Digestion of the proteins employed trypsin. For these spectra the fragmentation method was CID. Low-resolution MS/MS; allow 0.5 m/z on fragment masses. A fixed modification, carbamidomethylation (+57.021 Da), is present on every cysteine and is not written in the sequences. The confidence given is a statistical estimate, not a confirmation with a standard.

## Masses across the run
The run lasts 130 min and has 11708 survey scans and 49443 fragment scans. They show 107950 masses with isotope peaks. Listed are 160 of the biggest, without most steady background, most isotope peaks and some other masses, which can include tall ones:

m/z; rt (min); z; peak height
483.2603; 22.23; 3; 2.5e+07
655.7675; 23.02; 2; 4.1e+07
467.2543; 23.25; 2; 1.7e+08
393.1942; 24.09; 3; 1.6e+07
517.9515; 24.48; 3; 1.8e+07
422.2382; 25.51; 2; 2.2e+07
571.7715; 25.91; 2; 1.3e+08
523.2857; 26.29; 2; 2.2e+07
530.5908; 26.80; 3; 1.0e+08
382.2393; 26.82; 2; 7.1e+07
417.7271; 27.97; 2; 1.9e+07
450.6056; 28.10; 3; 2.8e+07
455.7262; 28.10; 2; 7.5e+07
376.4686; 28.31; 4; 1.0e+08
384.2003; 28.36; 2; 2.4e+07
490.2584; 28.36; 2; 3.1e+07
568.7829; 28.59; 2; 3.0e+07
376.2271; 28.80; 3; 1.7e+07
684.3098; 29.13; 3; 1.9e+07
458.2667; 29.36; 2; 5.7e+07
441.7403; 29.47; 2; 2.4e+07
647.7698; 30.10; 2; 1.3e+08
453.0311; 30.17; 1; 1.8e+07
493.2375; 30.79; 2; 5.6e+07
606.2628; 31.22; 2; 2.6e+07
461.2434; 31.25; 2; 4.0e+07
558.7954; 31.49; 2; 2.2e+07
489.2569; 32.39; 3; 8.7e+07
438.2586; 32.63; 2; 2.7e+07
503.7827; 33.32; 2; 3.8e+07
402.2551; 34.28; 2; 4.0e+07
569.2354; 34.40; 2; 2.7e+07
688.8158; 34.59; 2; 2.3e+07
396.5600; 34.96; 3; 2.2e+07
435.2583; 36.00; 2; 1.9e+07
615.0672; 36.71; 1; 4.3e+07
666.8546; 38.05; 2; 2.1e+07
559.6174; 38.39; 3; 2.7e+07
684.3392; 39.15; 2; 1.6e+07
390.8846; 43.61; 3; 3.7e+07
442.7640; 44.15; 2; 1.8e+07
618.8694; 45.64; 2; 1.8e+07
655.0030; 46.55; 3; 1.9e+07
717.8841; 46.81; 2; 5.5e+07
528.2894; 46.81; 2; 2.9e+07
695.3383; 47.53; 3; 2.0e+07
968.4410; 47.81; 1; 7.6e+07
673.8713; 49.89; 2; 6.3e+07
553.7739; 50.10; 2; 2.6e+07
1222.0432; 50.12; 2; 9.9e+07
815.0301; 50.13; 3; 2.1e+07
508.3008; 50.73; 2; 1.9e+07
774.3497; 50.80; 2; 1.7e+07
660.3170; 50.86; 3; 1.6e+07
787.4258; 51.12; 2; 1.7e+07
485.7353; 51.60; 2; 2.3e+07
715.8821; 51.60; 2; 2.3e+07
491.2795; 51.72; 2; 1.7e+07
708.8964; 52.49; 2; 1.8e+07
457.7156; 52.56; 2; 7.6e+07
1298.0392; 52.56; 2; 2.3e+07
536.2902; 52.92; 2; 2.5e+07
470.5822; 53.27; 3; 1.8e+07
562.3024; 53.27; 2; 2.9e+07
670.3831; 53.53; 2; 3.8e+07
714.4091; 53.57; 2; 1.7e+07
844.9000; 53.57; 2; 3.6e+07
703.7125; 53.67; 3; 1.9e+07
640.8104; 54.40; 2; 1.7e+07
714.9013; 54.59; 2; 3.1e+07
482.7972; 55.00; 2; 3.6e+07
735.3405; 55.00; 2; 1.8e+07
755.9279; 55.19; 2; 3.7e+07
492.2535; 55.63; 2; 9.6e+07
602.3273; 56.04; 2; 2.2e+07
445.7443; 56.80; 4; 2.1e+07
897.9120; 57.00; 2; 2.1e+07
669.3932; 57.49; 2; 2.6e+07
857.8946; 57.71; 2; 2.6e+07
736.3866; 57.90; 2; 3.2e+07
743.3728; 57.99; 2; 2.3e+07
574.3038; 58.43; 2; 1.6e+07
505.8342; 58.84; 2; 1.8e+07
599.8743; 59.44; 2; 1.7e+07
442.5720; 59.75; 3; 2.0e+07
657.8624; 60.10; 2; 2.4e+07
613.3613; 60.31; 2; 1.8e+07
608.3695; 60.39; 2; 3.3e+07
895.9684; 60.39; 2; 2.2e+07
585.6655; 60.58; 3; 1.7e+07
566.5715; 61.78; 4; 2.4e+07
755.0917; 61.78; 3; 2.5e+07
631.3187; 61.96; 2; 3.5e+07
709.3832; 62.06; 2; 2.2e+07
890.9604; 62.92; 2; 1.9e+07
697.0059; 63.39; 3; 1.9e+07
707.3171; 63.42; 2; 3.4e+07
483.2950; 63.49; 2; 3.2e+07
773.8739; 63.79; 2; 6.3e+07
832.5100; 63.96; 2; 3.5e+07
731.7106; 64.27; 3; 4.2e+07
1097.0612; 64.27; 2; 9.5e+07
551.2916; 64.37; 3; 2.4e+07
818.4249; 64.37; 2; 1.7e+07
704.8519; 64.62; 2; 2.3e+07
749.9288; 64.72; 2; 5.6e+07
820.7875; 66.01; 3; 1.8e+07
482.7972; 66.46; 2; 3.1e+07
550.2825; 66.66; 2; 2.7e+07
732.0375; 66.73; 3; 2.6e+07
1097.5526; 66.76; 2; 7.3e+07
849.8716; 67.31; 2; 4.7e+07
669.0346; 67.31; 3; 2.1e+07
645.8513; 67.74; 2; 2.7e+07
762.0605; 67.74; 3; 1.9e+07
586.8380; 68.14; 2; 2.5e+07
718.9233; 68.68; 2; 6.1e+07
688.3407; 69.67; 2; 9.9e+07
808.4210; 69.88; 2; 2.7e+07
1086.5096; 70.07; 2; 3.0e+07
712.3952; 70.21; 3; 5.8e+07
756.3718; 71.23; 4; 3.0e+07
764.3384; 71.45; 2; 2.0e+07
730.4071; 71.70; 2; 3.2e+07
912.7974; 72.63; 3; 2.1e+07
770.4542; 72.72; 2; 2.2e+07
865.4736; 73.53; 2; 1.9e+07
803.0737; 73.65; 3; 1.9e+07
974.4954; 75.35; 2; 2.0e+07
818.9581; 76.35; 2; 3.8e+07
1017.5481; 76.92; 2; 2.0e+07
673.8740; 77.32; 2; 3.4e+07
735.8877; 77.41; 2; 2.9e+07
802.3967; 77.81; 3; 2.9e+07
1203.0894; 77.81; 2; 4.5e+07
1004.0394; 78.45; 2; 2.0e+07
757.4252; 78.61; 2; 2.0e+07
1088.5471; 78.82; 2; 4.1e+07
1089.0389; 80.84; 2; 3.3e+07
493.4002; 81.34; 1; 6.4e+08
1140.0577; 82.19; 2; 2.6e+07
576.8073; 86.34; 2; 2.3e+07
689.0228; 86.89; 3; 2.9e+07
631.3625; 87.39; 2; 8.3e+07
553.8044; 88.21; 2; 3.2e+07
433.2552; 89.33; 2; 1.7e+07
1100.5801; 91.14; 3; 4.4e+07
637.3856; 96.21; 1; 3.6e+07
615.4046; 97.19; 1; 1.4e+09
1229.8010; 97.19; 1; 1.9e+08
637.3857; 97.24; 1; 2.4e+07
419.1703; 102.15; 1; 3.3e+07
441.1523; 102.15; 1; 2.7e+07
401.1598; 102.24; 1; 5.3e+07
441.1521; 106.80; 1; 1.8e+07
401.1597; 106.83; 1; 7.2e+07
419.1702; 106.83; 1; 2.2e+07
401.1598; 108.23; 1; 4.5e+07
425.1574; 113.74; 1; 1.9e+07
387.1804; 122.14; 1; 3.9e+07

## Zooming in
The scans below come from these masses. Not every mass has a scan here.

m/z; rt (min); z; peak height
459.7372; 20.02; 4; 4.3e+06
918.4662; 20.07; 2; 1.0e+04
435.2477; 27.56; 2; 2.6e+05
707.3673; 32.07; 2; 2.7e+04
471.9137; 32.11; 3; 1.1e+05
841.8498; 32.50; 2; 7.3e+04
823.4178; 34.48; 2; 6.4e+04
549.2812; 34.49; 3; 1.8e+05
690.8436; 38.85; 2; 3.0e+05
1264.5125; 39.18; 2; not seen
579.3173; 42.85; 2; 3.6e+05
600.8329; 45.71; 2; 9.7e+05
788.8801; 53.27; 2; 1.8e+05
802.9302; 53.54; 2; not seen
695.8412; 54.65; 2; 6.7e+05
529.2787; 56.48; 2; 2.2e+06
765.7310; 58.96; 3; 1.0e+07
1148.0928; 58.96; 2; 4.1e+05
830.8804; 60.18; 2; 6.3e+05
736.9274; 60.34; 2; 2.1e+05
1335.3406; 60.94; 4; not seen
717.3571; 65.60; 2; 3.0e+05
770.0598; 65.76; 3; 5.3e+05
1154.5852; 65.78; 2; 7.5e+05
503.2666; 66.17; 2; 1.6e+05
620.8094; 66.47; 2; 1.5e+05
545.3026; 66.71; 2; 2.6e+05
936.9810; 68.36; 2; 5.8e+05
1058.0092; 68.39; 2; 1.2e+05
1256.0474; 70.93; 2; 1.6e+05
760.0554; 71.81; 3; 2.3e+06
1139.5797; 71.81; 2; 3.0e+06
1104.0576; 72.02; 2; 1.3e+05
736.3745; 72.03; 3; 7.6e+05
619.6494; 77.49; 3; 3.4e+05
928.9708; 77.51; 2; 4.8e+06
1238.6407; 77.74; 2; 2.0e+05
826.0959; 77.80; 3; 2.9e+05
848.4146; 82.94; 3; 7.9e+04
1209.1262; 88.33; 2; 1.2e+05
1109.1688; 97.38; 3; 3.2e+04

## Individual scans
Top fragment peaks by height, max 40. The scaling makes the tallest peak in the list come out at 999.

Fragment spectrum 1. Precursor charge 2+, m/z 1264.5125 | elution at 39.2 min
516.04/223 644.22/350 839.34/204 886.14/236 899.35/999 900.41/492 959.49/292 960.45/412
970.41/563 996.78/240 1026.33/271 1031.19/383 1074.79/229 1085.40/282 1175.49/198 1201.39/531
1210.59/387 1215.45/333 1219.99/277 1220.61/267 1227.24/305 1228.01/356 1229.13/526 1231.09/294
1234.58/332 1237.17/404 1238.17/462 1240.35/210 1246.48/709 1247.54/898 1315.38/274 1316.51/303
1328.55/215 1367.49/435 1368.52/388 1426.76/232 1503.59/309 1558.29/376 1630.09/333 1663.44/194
Interpretation: MYQGAGGDMGGAMDDDGPSAGASGAGPK (60%)
Fragment ions: 516.04 [y6], 644.22 [y8], 899.35 [y11], 900.41 [y11 13C], 1227.24 [b13], 1503.59 [y17]

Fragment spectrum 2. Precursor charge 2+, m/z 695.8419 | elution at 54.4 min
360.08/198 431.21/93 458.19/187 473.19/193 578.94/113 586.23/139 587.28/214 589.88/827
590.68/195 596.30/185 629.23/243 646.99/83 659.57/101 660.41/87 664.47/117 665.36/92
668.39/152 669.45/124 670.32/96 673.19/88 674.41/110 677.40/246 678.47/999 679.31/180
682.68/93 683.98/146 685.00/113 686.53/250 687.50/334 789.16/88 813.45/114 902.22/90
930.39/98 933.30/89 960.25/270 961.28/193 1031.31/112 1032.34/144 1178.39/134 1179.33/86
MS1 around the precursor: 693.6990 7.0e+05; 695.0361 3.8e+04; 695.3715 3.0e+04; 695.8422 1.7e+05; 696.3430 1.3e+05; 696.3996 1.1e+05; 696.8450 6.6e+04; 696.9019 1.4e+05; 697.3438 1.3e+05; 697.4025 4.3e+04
Interpretation: IVFAN[Deamidated]GSQDPWR (45%); IVFANGSQ[Deamidated]DPWR (10%)
Too few site-determining ions to place the modification firmly.
Fragment ions (first sequence): 360.08 [b3], 431.21 [b4], 458.19 [y3], 586.23 [b6-17], 589.88 [y10^2], 673.19 [b7-17], 686.53 [prec-18^2], 933.30 [b9], 960.25 [y8], 961.28 [y8 13C], 1031.31 [y9], 1178.39 [y10], 1179.33 [y10 13C]

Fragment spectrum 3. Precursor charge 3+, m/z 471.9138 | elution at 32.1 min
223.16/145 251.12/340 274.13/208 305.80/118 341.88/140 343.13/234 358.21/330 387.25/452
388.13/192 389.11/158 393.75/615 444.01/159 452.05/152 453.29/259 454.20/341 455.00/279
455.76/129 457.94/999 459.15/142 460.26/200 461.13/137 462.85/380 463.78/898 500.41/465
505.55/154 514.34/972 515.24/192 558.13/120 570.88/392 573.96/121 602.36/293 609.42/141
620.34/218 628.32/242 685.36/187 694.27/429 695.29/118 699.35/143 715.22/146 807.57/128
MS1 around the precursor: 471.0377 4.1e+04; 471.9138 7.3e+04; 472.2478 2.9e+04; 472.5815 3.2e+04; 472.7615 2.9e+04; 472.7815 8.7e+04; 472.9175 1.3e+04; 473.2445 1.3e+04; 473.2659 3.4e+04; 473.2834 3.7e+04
Interpretation: GREDPCAQLIVR (99%)
Fragment ions: 274.13 [y2], 343.13 [b3], 358.21 [b6^2], 387.25 [y3], 393.75 [b7^2], 457.94 [b8^2], 500.41 [y4], 514.34 [b9^2], 570.88 [b10^2], 620.34 [b11^2], 628.32 [y5], 699.35 [y6], 715.22 [b6]

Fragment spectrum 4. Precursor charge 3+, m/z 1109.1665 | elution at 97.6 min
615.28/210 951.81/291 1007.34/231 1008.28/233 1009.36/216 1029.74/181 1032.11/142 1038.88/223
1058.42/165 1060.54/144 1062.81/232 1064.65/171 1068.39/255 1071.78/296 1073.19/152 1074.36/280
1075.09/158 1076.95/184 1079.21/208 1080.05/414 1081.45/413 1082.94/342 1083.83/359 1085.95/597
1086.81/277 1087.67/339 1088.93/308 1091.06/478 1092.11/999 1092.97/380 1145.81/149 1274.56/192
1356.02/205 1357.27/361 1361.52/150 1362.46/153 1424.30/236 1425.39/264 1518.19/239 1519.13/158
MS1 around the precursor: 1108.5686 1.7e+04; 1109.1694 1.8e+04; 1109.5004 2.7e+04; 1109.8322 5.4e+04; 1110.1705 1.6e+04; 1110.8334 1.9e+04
Interpretation: FLGPFSEQTPSYLTGEFPGDYGWDTAGLSAD (60%)
Fragment ions: 951.81 [b17^2], 1007.34 [b9], 1076.95 [b20-18^2], 1085.95 [b20^2], 1518.19 [b28^2]

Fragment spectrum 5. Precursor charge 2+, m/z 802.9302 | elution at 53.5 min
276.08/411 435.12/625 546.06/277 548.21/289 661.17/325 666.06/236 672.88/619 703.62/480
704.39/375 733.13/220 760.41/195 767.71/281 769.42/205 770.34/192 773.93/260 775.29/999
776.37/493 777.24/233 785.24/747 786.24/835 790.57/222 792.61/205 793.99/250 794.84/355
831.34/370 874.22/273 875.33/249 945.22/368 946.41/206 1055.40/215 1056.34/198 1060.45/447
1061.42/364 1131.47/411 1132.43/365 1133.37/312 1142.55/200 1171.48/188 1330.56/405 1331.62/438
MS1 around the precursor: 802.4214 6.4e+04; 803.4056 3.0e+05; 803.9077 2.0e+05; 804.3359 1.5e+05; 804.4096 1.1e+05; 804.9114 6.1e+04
Interpretation: FILVDVDEEEIKR (40%)
Fragment ions: 672.88 [y11^2], 793.99 [prec-18^2], 794.84 [prec-17^2], 1060.45 [b9], 1061.42 [b9 13C], 1171.48 [b10-18]

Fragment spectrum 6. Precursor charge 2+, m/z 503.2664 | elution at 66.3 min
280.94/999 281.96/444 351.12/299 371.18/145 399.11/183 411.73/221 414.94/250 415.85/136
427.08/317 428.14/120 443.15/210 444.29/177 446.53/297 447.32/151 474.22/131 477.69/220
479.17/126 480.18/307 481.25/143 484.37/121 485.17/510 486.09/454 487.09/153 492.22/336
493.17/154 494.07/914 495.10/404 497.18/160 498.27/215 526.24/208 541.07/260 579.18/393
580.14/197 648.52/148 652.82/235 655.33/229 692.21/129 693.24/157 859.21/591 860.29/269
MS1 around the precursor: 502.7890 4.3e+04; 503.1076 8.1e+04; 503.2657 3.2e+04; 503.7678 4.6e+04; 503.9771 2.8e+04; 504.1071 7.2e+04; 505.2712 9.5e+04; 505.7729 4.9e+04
Interpretation: [Acetyl]-AAEIVEGFK (99%)
Fragment ions: 351.12 [y3], 427.08 [b4], 428.14 [b4 13C], 480.18 [y4], 494.07 [prec-18^2], 526.24 [b5], 579.18 [y5], 580.14 [y5 13C], 655.33 [b6], 692.21 [y6], 859.21 [b8], 860.29 [b8 13C]

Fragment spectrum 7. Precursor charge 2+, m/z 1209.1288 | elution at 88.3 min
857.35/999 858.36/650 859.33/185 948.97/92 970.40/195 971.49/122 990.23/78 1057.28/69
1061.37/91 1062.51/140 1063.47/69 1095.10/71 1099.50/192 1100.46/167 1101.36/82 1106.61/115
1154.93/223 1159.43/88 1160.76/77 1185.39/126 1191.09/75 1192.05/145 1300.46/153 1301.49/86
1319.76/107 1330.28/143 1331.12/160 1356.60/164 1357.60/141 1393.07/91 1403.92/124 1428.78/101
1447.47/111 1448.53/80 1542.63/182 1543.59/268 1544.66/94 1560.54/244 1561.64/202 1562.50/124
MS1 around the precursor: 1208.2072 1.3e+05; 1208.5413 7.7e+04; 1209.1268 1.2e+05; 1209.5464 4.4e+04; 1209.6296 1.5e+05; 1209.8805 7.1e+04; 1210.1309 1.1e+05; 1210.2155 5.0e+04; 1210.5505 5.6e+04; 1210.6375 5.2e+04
Interpretation: LGFDTVELDAGSLEIPEETLLR (90%)
Fragment ions: 857.35 [y7], 858.36 [y7 13C], 970.40 [y8], 971.49 [y8 13C], 990.23 [b9], 1061.37 [b10], 1099.50 [y9], 1100.46 [y9 13C], 1300.46 [b13-18], 1301.49 [b13-18 13C], 1356.60 [y12], 1357.60 [y12 13C], 1447.47 [b14], 1448.53 [b14 13C], 1542.63 [y14], 1560.54 [b15], 1561.64 [b15 13C]

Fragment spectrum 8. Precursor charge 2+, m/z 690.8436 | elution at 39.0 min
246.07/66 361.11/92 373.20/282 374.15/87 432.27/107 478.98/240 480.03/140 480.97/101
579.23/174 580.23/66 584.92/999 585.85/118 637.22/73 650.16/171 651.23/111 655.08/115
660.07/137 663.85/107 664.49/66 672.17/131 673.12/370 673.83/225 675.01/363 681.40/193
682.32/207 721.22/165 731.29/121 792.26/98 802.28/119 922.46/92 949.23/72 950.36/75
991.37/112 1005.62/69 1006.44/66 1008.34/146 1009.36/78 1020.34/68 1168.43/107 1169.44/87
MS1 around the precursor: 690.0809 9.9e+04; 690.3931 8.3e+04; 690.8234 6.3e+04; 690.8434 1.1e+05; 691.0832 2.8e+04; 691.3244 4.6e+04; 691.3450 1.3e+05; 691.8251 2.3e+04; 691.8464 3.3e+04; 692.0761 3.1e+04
Interpretation: unknown

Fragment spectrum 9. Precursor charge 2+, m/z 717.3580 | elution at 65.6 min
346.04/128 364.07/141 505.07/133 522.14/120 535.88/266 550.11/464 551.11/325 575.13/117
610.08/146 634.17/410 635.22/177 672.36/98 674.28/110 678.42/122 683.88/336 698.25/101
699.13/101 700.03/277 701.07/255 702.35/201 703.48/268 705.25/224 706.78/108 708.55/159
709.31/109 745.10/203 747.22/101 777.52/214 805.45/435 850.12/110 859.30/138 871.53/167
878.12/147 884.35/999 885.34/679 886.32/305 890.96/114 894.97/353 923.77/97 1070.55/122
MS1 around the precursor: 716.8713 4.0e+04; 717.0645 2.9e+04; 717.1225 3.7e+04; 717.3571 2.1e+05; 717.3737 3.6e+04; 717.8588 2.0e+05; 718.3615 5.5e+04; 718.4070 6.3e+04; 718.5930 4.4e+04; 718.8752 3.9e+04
Interpretation: DTFWPIVNAAGDK (90%)
Fragment ions: 346.04 [b3-18], 364.07 [b3], 522.14 [a4], 535.88 [y10^2], 550.11 [b4], 575.13 [y6], 674.28 [y7], 708.55 [prec-18^2], 859.30 [b7], 884.35 [y9], 885.34 [y9 13C], 1070.55 [y10]

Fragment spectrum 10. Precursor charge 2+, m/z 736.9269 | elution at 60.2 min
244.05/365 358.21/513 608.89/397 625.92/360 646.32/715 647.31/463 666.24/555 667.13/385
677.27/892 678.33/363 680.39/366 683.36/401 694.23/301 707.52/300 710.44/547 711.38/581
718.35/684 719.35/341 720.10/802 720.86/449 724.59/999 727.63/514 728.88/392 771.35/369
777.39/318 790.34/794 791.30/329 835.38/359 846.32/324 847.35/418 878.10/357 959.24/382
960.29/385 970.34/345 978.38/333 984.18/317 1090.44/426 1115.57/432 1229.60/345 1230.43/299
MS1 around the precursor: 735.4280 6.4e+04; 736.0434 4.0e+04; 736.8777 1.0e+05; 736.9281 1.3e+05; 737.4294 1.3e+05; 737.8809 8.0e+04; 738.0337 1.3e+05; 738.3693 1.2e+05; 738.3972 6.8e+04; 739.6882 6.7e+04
Interpretation: LVAVSNVITFANPK (90%)
Fragment ions: 244.05 [y2], 358.21 [y3], 677.27 [y6], 678.33 [y6 13C], 680.39 [y13^2], 683.36 [b7], 727.63 [prec-18^2], 790.34 [y7], 791.30 [y7 13C], 1090.44 [y10], 1115.57 [b11], 1229.60 [b12], 1230.43 [b12 13C]

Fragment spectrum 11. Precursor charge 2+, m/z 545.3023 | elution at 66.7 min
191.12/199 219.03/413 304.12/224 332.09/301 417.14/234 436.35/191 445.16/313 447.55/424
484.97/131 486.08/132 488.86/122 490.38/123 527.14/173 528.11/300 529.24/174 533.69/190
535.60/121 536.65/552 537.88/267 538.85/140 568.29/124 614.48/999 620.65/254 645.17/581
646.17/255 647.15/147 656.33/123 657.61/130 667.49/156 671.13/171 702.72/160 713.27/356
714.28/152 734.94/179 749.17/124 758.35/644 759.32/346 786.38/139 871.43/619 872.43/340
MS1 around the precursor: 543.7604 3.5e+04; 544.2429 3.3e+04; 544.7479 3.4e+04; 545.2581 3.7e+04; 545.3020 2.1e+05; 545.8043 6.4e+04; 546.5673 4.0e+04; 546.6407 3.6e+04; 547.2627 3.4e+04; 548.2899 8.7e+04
Interpretation: SMIIDILER (98%)
Fragment ions: 191.12 [a2], 219.03 [b2], 304.12 [y2 or a3], 332.09 [b3], 417.14 [y3], 436.35 [y7^2], 445.16 [b4], 536.65 [prec-18^2], 645.17 [y5], 646.17 [y5 13C], 758.35 [y6], 759.32 [y6 13C], 786.38 [b7], 871.43 [y7], 872.43 [y7 13C]

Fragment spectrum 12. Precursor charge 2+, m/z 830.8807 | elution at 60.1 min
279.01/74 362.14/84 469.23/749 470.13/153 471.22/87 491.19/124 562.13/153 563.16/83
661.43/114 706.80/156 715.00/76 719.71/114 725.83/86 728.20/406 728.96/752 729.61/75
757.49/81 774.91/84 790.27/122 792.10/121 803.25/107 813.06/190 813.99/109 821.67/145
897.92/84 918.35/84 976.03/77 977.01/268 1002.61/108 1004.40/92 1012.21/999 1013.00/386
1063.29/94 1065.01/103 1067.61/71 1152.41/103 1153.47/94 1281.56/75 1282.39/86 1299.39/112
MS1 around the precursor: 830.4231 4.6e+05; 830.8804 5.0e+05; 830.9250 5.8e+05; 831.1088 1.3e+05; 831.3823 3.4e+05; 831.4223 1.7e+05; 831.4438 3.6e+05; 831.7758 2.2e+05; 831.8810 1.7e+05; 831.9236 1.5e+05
Interpretation: TFMESFQEVAESQK (99%)
Fragment ions: 362.14 [y3], 491.19 [y4], 562.13 [y5], 661.43 [y6], 706.80 [y12^2], 790.27 [y7], 821.67 [prec-18^2], 918.35 [y8], 1152.41 [y10 or b10-18], 1282.39 [b11-17], 1299.39 [b11]

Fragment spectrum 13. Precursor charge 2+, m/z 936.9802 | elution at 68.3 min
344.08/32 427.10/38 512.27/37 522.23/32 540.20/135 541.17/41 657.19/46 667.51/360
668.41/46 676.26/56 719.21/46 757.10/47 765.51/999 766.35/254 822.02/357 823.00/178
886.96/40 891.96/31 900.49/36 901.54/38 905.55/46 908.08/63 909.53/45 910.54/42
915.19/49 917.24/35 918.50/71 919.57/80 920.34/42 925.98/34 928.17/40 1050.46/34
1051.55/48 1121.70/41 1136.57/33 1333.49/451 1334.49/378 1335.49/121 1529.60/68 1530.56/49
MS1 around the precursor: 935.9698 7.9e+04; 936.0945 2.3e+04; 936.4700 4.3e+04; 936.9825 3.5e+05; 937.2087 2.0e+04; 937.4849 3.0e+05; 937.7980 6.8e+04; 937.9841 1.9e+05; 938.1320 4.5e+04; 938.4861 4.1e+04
Interpretation: TELPVPDNALFCGALQK (90%)
Fragment ions: 344.08 [b3], 512.27 [a5], 522.23 [b5-18], 540.20 [b5], 541.17 [b5 13C], 667.51 [y12^2], 676.26 [y6], 765.51 [y14^2], 822.02 [y15^2], 1050.46 [b10], 1333.49 [y12], 1334.49 [y12 13C], 1529.60 [y14], 1530.56 [y14 13C]

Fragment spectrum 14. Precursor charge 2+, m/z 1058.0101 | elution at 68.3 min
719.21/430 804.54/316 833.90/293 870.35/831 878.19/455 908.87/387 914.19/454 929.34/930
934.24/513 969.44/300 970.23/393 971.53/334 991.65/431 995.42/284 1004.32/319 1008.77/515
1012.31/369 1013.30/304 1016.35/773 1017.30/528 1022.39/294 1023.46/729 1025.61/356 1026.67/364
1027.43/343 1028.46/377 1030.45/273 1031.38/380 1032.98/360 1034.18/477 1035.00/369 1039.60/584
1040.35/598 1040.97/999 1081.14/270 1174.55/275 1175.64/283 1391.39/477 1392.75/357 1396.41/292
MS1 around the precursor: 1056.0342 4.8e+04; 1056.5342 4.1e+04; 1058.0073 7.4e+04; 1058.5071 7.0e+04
Interpretation: TFSLSGMGCSASPISVDLASK (90%)
Fragment ions: 719.21 [y7], 833.90 [y17^2], 929.34 [y9], 1016.35 [y10], 1017.30 [y10 13C], 1028.46 [b10], 1081.14 [b11-18], 1174.55 [y12], 1391.39 [y14], 1396.41 [b14]

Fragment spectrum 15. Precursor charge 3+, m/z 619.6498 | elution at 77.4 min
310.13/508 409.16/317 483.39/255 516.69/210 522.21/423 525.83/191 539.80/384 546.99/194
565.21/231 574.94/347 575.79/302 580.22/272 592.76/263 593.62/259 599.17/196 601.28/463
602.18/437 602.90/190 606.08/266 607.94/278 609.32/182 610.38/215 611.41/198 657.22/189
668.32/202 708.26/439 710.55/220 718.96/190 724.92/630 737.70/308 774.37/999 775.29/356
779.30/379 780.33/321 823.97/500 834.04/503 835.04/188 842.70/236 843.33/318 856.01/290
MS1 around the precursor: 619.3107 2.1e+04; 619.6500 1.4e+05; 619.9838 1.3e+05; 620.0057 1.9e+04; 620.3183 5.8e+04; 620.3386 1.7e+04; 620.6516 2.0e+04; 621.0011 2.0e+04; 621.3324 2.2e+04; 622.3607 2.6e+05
Interpretation: TAAATQFGSGWAWLVYK (99%)
Fragment ions: 310.13 [y2], 409.16 [y3], 483.39 [y7^2], 522.21 [y4], 539.80 [b11^2], 657.22 [y11^2], 668.32 [b13^2], 708.26 [y5], 724.92 [b14^2], 774.37 [b15^2], 779.30 [y6], 843.33 [y15^2], 856.01 [b16^2]

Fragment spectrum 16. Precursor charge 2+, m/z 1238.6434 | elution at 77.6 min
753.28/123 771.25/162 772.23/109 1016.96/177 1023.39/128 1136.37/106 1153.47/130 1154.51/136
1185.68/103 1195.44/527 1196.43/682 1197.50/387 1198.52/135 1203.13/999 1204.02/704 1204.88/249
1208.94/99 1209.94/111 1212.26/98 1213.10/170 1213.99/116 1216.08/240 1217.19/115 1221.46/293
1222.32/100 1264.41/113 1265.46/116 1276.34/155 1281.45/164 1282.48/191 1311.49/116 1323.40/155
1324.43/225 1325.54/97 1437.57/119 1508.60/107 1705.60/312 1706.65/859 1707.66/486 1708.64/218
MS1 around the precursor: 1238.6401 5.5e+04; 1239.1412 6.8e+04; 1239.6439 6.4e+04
Interpretation: IETADLQPTALQPYTDVFGLQR (60%)
Fragment ions: 753.28 [b7-18], 771.25 [b7], 1023.39 [b10-17], 1136.37 [b11-17], 1153.47 [b11], 1195.44 [y10], 1264.41 [b12-17], 1281.45 [b12], 1323.40 [y11], 1705.60 [y15]

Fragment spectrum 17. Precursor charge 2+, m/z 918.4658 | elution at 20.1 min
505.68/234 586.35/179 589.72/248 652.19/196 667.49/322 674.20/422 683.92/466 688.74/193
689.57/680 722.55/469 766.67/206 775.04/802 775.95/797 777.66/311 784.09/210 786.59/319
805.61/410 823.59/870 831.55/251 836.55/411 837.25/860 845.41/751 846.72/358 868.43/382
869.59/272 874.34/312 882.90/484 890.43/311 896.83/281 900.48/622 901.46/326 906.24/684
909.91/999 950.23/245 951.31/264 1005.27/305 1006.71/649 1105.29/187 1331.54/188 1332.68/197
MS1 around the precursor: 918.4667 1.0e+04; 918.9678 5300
Interpretation: TADGDEGGKHHLISATVK (90%)
Fragment ions: 688.74 [y13^2], 775.04 [y15^2], 831.55 [b9], 868.43 [y8], 869.59 [y8 13C], 950.23 [b10-18], 951.31 [b10-17], 1105.29 [b11], 1331.54 [b13], 1332.68 [b13 13C]

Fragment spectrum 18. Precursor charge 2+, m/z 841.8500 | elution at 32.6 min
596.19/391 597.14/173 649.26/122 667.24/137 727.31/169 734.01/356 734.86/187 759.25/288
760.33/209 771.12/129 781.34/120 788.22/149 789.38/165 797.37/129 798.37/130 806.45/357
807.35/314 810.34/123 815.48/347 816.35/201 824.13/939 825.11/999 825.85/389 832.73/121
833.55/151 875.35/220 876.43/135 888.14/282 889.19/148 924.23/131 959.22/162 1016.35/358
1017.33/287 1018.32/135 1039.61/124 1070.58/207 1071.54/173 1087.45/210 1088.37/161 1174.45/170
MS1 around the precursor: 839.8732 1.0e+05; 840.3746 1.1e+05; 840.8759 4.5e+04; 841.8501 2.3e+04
Interpretation: SEYESAGAEYGSGYGR (99%)
Fragment ions: 596.19 [y6 or b5], 649.26 [b6-18], 667.24 [b6], 734.01 [y14^2], 759.25 [y7], 798.37 [y15^2], 832.73 [prec-18^2], 924.23 [b9], 959.22 [y9], 1016.35 [y10], 1017.33 [y10 13C], 1087.45 [y11], 1088.37 [y11 13C], 1174.45 [y12]

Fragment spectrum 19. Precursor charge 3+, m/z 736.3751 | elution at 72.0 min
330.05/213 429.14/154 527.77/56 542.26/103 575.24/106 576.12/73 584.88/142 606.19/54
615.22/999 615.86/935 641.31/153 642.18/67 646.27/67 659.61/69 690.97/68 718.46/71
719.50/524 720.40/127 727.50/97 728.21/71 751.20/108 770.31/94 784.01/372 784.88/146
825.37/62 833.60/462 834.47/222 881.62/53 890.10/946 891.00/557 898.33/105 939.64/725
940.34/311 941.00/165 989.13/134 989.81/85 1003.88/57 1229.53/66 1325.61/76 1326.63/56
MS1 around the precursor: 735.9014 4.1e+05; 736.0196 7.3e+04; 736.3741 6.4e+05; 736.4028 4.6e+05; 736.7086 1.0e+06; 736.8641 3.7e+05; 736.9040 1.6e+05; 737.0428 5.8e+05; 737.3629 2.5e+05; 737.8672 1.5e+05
Interpretation: DDVVLVEGVLDSAKEEYAQK (90%)
Fragment ions: 330.05 [b3], 429.14 [b4], 542.26 [b5], 584.88 [y10^2], 641.31 [b6 or y11^2], 659.61 [y18^3], 690.97 [y12^2], 719.50 [y13^2], 770.31 [b7], 784.01 [y14^2], 833.60 [y15^2], 890.10 [y16^2], 939.64 [y17^2], 989.13 [y18^2]

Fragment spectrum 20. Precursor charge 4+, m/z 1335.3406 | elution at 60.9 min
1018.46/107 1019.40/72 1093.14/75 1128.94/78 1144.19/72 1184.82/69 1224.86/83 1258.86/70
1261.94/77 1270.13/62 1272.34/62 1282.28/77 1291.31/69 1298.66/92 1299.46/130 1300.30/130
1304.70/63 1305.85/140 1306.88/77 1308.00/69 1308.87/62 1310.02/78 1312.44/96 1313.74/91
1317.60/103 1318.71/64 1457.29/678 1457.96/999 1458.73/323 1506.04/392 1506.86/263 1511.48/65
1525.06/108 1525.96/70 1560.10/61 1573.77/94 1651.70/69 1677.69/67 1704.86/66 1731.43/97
Interpretation: no confident match

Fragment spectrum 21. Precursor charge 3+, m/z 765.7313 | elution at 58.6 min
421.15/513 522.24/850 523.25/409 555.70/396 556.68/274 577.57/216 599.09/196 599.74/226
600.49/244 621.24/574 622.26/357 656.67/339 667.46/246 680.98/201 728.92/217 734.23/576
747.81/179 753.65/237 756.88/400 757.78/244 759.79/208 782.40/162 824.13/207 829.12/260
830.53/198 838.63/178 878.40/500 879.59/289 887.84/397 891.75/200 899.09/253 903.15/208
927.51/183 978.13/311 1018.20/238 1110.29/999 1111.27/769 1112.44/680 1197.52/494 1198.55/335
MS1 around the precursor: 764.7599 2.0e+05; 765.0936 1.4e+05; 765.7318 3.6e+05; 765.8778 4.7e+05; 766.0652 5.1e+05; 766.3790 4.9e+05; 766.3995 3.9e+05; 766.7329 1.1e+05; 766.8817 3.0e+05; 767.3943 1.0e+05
Interpretation: QLVASGKPENFGGEFLVPSYR (90%)
Fragment ions: 522.24 [y4], 599.74 [y16^3], 621.24 [y5], 667.46 [b7-17], 734.23 [y6], 759.79 [prec-18^3], 829.12 [b16-18^2], 887.84 [b17^2], 899.09 [y16^2], 978.13 [y18^2]

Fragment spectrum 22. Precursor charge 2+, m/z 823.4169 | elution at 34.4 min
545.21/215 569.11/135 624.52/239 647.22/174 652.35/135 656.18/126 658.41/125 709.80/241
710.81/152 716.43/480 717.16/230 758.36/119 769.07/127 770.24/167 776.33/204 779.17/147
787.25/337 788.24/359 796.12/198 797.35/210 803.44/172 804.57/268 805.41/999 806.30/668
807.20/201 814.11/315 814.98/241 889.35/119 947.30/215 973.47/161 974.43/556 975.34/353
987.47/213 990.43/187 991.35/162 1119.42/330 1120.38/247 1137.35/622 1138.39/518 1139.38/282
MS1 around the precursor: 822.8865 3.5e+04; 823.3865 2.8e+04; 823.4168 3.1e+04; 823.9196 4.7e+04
Interpretation: VDAIKETLENEEQK (99%)
Fragment ions: 624.52 [y10^2], 647.22 [y5], 656.18 [b6], 716.43 [y12^2], 758.36 [y6-18], 776.33 [y6], 814.11 [prec-18^2], 889.35 [y7], 973.47 [y8-17], 990.43 [y8], 1119.42 [y9], 1120.38 [y9 13C]

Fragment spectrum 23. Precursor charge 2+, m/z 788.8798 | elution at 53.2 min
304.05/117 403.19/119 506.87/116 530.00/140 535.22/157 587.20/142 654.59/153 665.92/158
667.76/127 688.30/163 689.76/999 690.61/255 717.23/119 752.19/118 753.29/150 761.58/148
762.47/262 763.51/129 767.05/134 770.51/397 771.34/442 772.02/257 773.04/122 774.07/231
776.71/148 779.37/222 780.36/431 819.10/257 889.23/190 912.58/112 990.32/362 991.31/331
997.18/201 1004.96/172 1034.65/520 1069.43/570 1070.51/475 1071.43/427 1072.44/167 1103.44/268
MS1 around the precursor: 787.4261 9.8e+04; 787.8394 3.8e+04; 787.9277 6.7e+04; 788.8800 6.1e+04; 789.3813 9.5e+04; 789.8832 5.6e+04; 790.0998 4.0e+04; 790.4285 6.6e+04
Interpretation: MDVQLTDEELVER (99%)
Fragment ions: 304.05 [y2], 403.19 [y3], 587.20 [b5], 665.92 [y11^2], 688.30 [b6], 774.07 [y6], 889.23 [y7], 990.32 [y8], 1103.44 [y9]

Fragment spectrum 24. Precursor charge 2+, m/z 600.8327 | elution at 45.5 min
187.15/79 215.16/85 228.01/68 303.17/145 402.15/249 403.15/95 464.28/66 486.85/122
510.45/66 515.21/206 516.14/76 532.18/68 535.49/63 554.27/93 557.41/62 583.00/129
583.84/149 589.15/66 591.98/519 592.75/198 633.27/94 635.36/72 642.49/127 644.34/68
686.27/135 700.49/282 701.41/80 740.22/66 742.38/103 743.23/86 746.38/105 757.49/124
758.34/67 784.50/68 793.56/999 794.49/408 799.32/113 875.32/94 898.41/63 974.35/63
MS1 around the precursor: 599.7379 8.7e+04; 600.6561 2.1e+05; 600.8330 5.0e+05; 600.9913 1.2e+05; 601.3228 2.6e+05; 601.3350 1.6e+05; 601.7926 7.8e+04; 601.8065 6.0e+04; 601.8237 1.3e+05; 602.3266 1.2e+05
Interpretation: LDTENLLVQR (99%)
Fragment ions: 303.17 [y2], 402.15 [y3], 403.15 [y3 13C], 486.85 [y8^2], 515.21 [y4], 516.14 [y4 13C], 591.98 [prec-18^2], 686.27 [b6], 742.38 [y6], 799.32 [b7], 898.41 [b8]

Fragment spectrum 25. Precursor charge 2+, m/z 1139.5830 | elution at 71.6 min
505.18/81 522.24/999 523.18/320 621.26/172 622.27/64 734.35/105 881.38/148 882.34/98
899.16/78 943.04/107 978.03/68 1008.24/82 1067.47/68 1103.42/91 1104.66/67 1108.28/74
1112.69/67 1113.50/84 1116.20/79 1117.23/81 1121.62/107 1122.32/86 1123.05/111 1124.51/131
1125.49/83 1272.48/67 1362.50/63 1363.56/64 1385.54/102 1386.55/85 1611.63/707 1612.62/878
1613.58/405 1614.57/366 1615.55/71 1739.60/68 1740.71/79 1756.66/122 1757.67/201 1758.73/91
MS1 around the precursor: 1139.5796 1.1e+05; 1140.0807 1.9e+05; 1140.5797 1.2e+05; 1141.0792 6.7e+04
Compared with scan 21, the neutral mass is about 17.02 Da lighter. The peaks in common include scan 21's y4, y5, y6, y16^2 and y18^2.
Interpretation: [Gln->pyro-Glu]-QLVASGKPENFGGEFLVPSYR (99%)
Fragment ions: 505.18 [y4-17], 522.24 [y4], 523.18 [y4 13C], 621.26 [y5], 622.27 [y5 13C], 734.35 [y6], 881.38 [y7], 882.34 [y7 13C], 899.16 [y16^2], 978.03 [y18^2], 1067.47 [y9], 1124.51 [y10], 1125.49 [y10 13C], 1385.54 [y12], 1386.55 [y12 13C], 1611.63 [y14], 1612.62 [y14 13C]

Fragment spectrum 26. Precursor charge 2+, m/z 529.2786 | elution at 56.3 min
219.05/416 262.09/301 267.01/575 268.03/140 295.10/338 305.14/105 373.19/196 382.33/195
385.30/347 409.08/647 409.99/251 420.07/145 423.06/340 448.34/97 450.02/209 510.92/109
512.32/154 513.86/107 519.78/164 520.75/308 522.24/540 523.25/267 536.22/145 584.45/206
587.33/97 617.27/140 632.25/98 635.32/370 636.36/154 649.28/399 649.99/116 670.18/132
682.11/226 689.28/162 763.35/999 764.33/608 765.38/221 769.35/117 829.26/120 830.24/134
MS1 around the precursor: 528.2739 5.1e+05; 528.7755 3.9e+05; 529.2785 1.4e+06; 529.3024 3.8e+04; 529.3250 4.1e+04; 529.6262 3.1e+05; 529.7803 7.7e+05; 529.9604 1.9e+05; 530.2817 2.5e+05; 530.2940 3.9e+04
Interpretation: YMQLLFSR (99%)
Fragment ions: 262.09 [y2], 267.01 [a2], 295.10 [b2], 382.33 [y6^2], 409.08 [y3], 409.99 [y3 13C], 423.06 [b3], 522.24 [y4], 536.22 [b4], 617.27 [y5-18], 632.25 [b5-17], 635.32 [y5], 636.36 [y5 13C], 649.28 [b5], 763.35 [y6], 764.33 [y6 13C]

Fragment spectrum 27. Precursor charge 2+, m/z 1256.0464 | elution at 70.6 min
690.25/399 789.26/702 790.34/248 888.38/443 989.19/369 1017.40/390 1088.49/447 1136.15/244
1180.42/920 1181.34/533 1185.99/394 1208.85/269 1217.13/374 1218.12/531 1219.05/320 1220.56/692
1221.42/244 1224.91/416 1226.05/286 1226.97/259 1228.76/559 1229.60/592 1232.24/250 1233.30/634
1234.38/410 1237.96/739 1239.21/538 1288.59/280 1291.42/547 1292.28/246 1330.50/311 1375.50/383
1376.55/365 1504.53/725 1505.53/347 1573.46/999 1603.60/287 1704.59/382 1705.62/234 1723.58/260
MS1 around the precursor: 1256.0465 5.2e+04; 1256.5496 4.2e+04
Interpretation: DDSSESDATVESAEAEVVEASEVR (99%)
Fragment ions: 690.25 [y6], 789.26 [y7], 790.34 [y7 13C], 888.38 [y8], 989.19 [b10-18 or y19^2], 1017.40 [y9], 1088.49 [y10], 1136.15 [b11], 1288.59 [y12], 1375.50 [y13], 1376.55 [y13 13C], 1504.53 [y14], 1505.53 [y14 13C], 1603.60 [y15], 1704.59 [y16], 1705.62 [y16 13C]

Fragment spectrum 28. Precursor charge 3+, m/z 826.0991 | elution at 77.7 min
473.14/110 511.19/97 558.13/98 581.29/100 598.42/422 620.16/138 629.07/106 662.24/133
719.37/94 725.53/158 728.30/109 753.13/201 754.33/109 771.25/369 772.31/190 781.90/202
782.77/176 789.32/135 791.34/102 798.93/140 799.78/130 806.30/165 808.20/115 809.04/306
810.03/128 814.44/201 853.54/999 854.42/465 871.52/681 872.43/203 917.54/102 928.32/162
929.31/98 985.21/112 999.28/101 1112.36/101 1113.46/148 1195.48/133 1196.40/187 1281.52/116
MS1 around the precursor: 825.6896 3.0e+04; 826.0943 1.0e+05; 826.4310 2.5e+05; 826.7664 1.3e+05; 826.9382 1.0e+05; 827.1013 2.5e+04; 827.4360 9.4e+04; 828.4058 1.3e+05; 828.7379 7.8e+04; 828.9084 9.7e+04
Interpretation: IETADLQPTALQPYTDVFGLQR (90%)
Fragment ions: 473.14 [y4], 598.42 [y10^2], 620.16 [y5], 662.24 [y11^2], 719.37 [y6], 771.25 [b7 or b14^2], 853.54 [y15^2], 917.54 [y16^2], 1195.48 [y10], 1281.52 [b12]

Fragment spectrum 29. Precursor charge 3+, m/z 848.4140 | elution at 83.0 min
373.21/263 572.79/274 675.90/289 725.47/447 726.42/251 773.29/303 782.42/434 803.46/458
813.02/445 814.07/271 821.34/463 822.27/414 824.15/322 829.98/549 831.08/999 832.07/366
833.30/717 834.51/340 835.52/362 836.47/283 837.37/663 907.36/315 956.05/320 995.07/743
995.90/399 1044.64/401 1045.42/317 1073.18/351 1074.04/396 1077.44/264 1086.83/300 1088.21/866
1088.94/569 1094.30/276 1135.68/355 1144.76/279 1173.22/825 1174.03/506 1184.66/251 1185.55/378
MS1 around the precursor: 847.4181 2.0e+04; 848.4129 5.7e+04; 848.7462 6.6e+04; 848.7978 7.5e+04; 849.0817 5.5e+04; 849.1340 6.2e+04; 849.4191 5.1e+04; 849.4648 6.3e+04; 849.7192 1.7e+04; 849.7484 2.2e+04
Interpretation: LAEQAERYEEMVNFMDTLVVR (80%)
Fragment ions: 373.21 [y3], 675.90 [b11^2], 725.47 [b12^2], 782.42 [b13^2], 833.30 [y7], 1094.30 [y9], 1135.68 [b19^2], 1185.55 [b20^2]

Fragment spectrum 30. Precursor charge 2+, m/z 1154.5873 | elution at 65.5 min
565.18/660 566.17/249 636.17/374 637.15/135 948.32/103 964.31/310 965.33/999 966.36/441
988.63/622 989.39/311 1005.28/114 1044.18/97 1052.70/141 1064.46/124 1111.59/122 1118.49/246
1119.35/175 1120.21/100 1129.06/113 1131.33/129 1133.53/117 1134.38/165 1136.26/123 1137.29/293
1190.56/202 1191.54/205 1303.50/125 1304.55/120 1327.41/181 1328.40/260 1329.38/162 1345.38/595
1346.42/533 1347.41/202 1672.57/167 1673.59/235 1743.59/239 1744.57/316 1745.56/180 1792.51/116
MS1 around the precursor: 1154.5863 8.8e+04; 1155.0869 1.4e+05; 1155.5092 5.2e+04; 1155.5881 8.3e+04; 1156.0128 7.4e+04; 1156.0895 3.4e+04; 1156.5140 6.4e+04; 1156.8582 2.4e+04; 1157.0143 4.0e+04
Interpretation: GFQPSPYEVLGGGANVVAPGYTK (90%)
Fragment ions: 565.18 [y5], 566.17 [y5 13C], 636.17 [y6], 637.15 [y6 13C], 948.32 [y9], 988.63 [y20^2], 1005.28 [b9], 1052.70 [y21^2], 1118.49 [b10], 1119.35 [b10 13C], 1133.53 [y12], 1190.56 [y13], 1303.50 [y14], 1304.55 [y14 13C], 1672.57 [b17], 1743.59 [b18], 1744.57 [b18 13C]

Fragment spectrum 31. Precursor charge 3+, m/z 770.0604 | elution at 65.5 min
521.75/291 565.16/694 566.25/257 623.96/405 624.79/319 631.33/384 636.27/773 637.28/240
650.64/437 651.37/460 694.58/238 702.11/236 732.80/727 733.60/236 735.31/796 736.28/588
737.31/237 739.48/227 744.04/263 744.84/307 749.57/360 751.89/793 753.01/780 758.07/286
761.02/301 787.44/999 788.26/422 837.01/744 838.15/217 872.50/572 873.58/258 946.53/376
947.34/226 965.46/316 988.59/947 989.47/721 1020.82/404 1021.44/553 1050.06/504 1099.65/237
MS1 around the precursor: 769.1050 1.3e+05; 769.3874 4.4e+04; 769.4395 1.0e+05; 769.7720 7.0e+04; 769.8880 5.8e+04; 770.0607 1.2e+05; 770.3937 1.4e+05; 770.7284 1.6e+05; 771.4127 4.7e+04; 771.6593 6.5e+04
Same neutral mass as scan 30, at another charge and at about the same time. Shared peaks include scan 30's y5, y6 and y20^2.
Interpretation: GFQPSPYEVLGGGANVVAPGYTK (60%)
Fragment ions: 565.16 [y5], 566.25 [y5 13C], 636.27 [y6], 637.28 [y6 13C], 702.11 [y15^2], 735.31 [y7], 787.44 [b16^2], 837.01 [b17^2], 872.50 [b18^2], 988.59 [y20^2]

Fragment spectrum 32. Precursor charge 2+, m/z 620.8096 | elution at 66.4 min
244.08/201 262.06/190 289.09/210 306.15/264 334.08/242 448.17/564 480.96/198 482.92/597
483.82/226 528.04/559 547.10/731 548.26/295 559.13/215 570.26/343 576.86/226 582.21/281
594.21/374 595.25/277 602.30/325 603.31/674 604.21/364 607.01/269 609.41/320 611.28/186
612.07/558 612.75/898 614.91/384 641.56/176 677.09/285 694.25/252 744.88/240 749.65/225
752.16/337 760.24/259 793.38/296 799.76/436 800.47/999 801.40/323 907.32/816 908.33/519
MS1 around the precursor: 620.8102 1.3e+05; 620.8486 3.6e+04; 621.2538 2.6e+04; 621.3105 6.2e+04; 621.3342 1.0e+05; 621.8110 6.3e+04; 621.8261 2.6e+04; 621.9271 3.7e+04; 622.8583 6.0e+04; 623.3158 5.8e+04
Interpretation: WFFNVVGESR (99%)
Fragment ions: 244.08 [y2-18], 262.06 [y2], 306.15 [a2], 334.08 [b2], 448.17 [y4], 528.04 [y9^2], 547.10 [y5], 548.26 [y5 13C], 595.25 [b4], 612.07 [prec-18^2], 694.25 [b5], 760.24 [y7], 793.38 [b6], 907.32 [y8], 908.33 [y8 13C]

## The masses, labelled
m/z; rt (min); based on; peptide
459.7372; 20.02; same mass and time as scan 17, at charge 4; TADGDEGGKHHLISATVK
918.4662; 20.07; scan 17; TADGDEGGKHHLISATVK
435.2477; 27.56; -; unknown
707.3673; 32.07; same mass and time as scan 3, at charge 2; GREDPCAQLIVR
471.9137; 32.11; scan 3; GREDPCAQLIVR
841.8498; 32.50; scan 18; SEYESAGAEYGSGYGR
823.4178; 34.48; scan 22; VDAIKETLENEEQK
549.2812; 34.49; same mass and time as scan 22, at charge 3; VDAIKETLENEEQK
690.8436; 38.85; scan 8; unknown
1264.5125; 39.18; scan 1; MYQGAGGDMGGAMDDDGPSAGASGAGPK (uncertain)
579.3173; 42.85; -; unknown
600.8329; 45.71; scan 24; LDTENLLVQR
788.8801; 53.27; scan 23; MDVQLTDEELVER
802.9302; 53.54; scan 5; FILVDVDEEEIKR (only a guess)
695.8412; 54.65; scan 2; IVFAN[Deamidated]GSQDPWR (only a guess)
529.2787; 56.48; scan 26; YMQLLFSR
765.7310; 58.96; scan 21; QLVASGKPENFGGEFLVPSYR
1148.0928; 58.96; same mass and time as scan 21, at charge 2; QLVASGKPENFGGEFLVPSYR
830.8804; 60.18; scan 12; TFMESFQEVAESQK
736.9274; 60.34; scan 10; LVAVSNVITFANPK
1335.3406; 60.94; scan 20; unknown
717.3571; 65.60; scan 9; DTFWPIVNAAGDK
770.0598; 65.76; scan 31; GFQPSPYEVLGGGANVVAPGYTK (uncertain)
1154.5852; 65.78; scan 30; GFQPSPYEVLGGGANVVAPGYTK
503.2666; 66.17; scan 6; [Acetyl]-AAEIVEGFK
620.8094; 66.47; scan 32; WFFNVVGESR
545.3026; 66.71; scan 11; SMIIDILER
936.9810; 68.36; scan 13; TELPVPDNALFCGALQK
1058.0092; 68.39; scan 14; TFSLSGMGCSASPISVDLASK
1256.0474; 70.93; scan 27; DDSSESDATVESAEAEVVEASEVR
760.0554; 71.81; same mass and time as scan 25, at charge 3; [Gln->pyro-Glu]-QLVASGKPENFGGEFLVPSYR
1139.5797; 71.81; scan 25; [Gln->pyro-Glu]-QLVASGKPENFGGEFLVPSYR
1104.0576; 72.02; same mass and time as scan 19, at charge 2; DDVVLVEGVLDSAKEEYAQK
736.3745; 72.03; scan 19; DDVVLVEGVLDSAKEEYAQK
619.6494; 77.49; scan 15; TAAATQFGSGWAWLVYK
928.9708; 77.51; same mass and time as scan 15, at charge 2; TAAATQFGSGWAWLVYK
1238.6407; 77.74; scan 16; IETADLQPTALQPYTDVFGLQR (uncertain)
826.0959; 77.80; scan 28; IETADLQPTALQPYTDVFGLQR
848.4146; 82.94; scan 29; LAEQAERYEEMVNFMDTLVVR (uncertain)
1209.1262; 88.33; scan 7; LGFDTVELDAGSLEIPEETLLR
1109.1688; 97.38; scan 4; FLGPFSEQTPSYLTGEFPGDYGWDTAGLSAD (uncertain)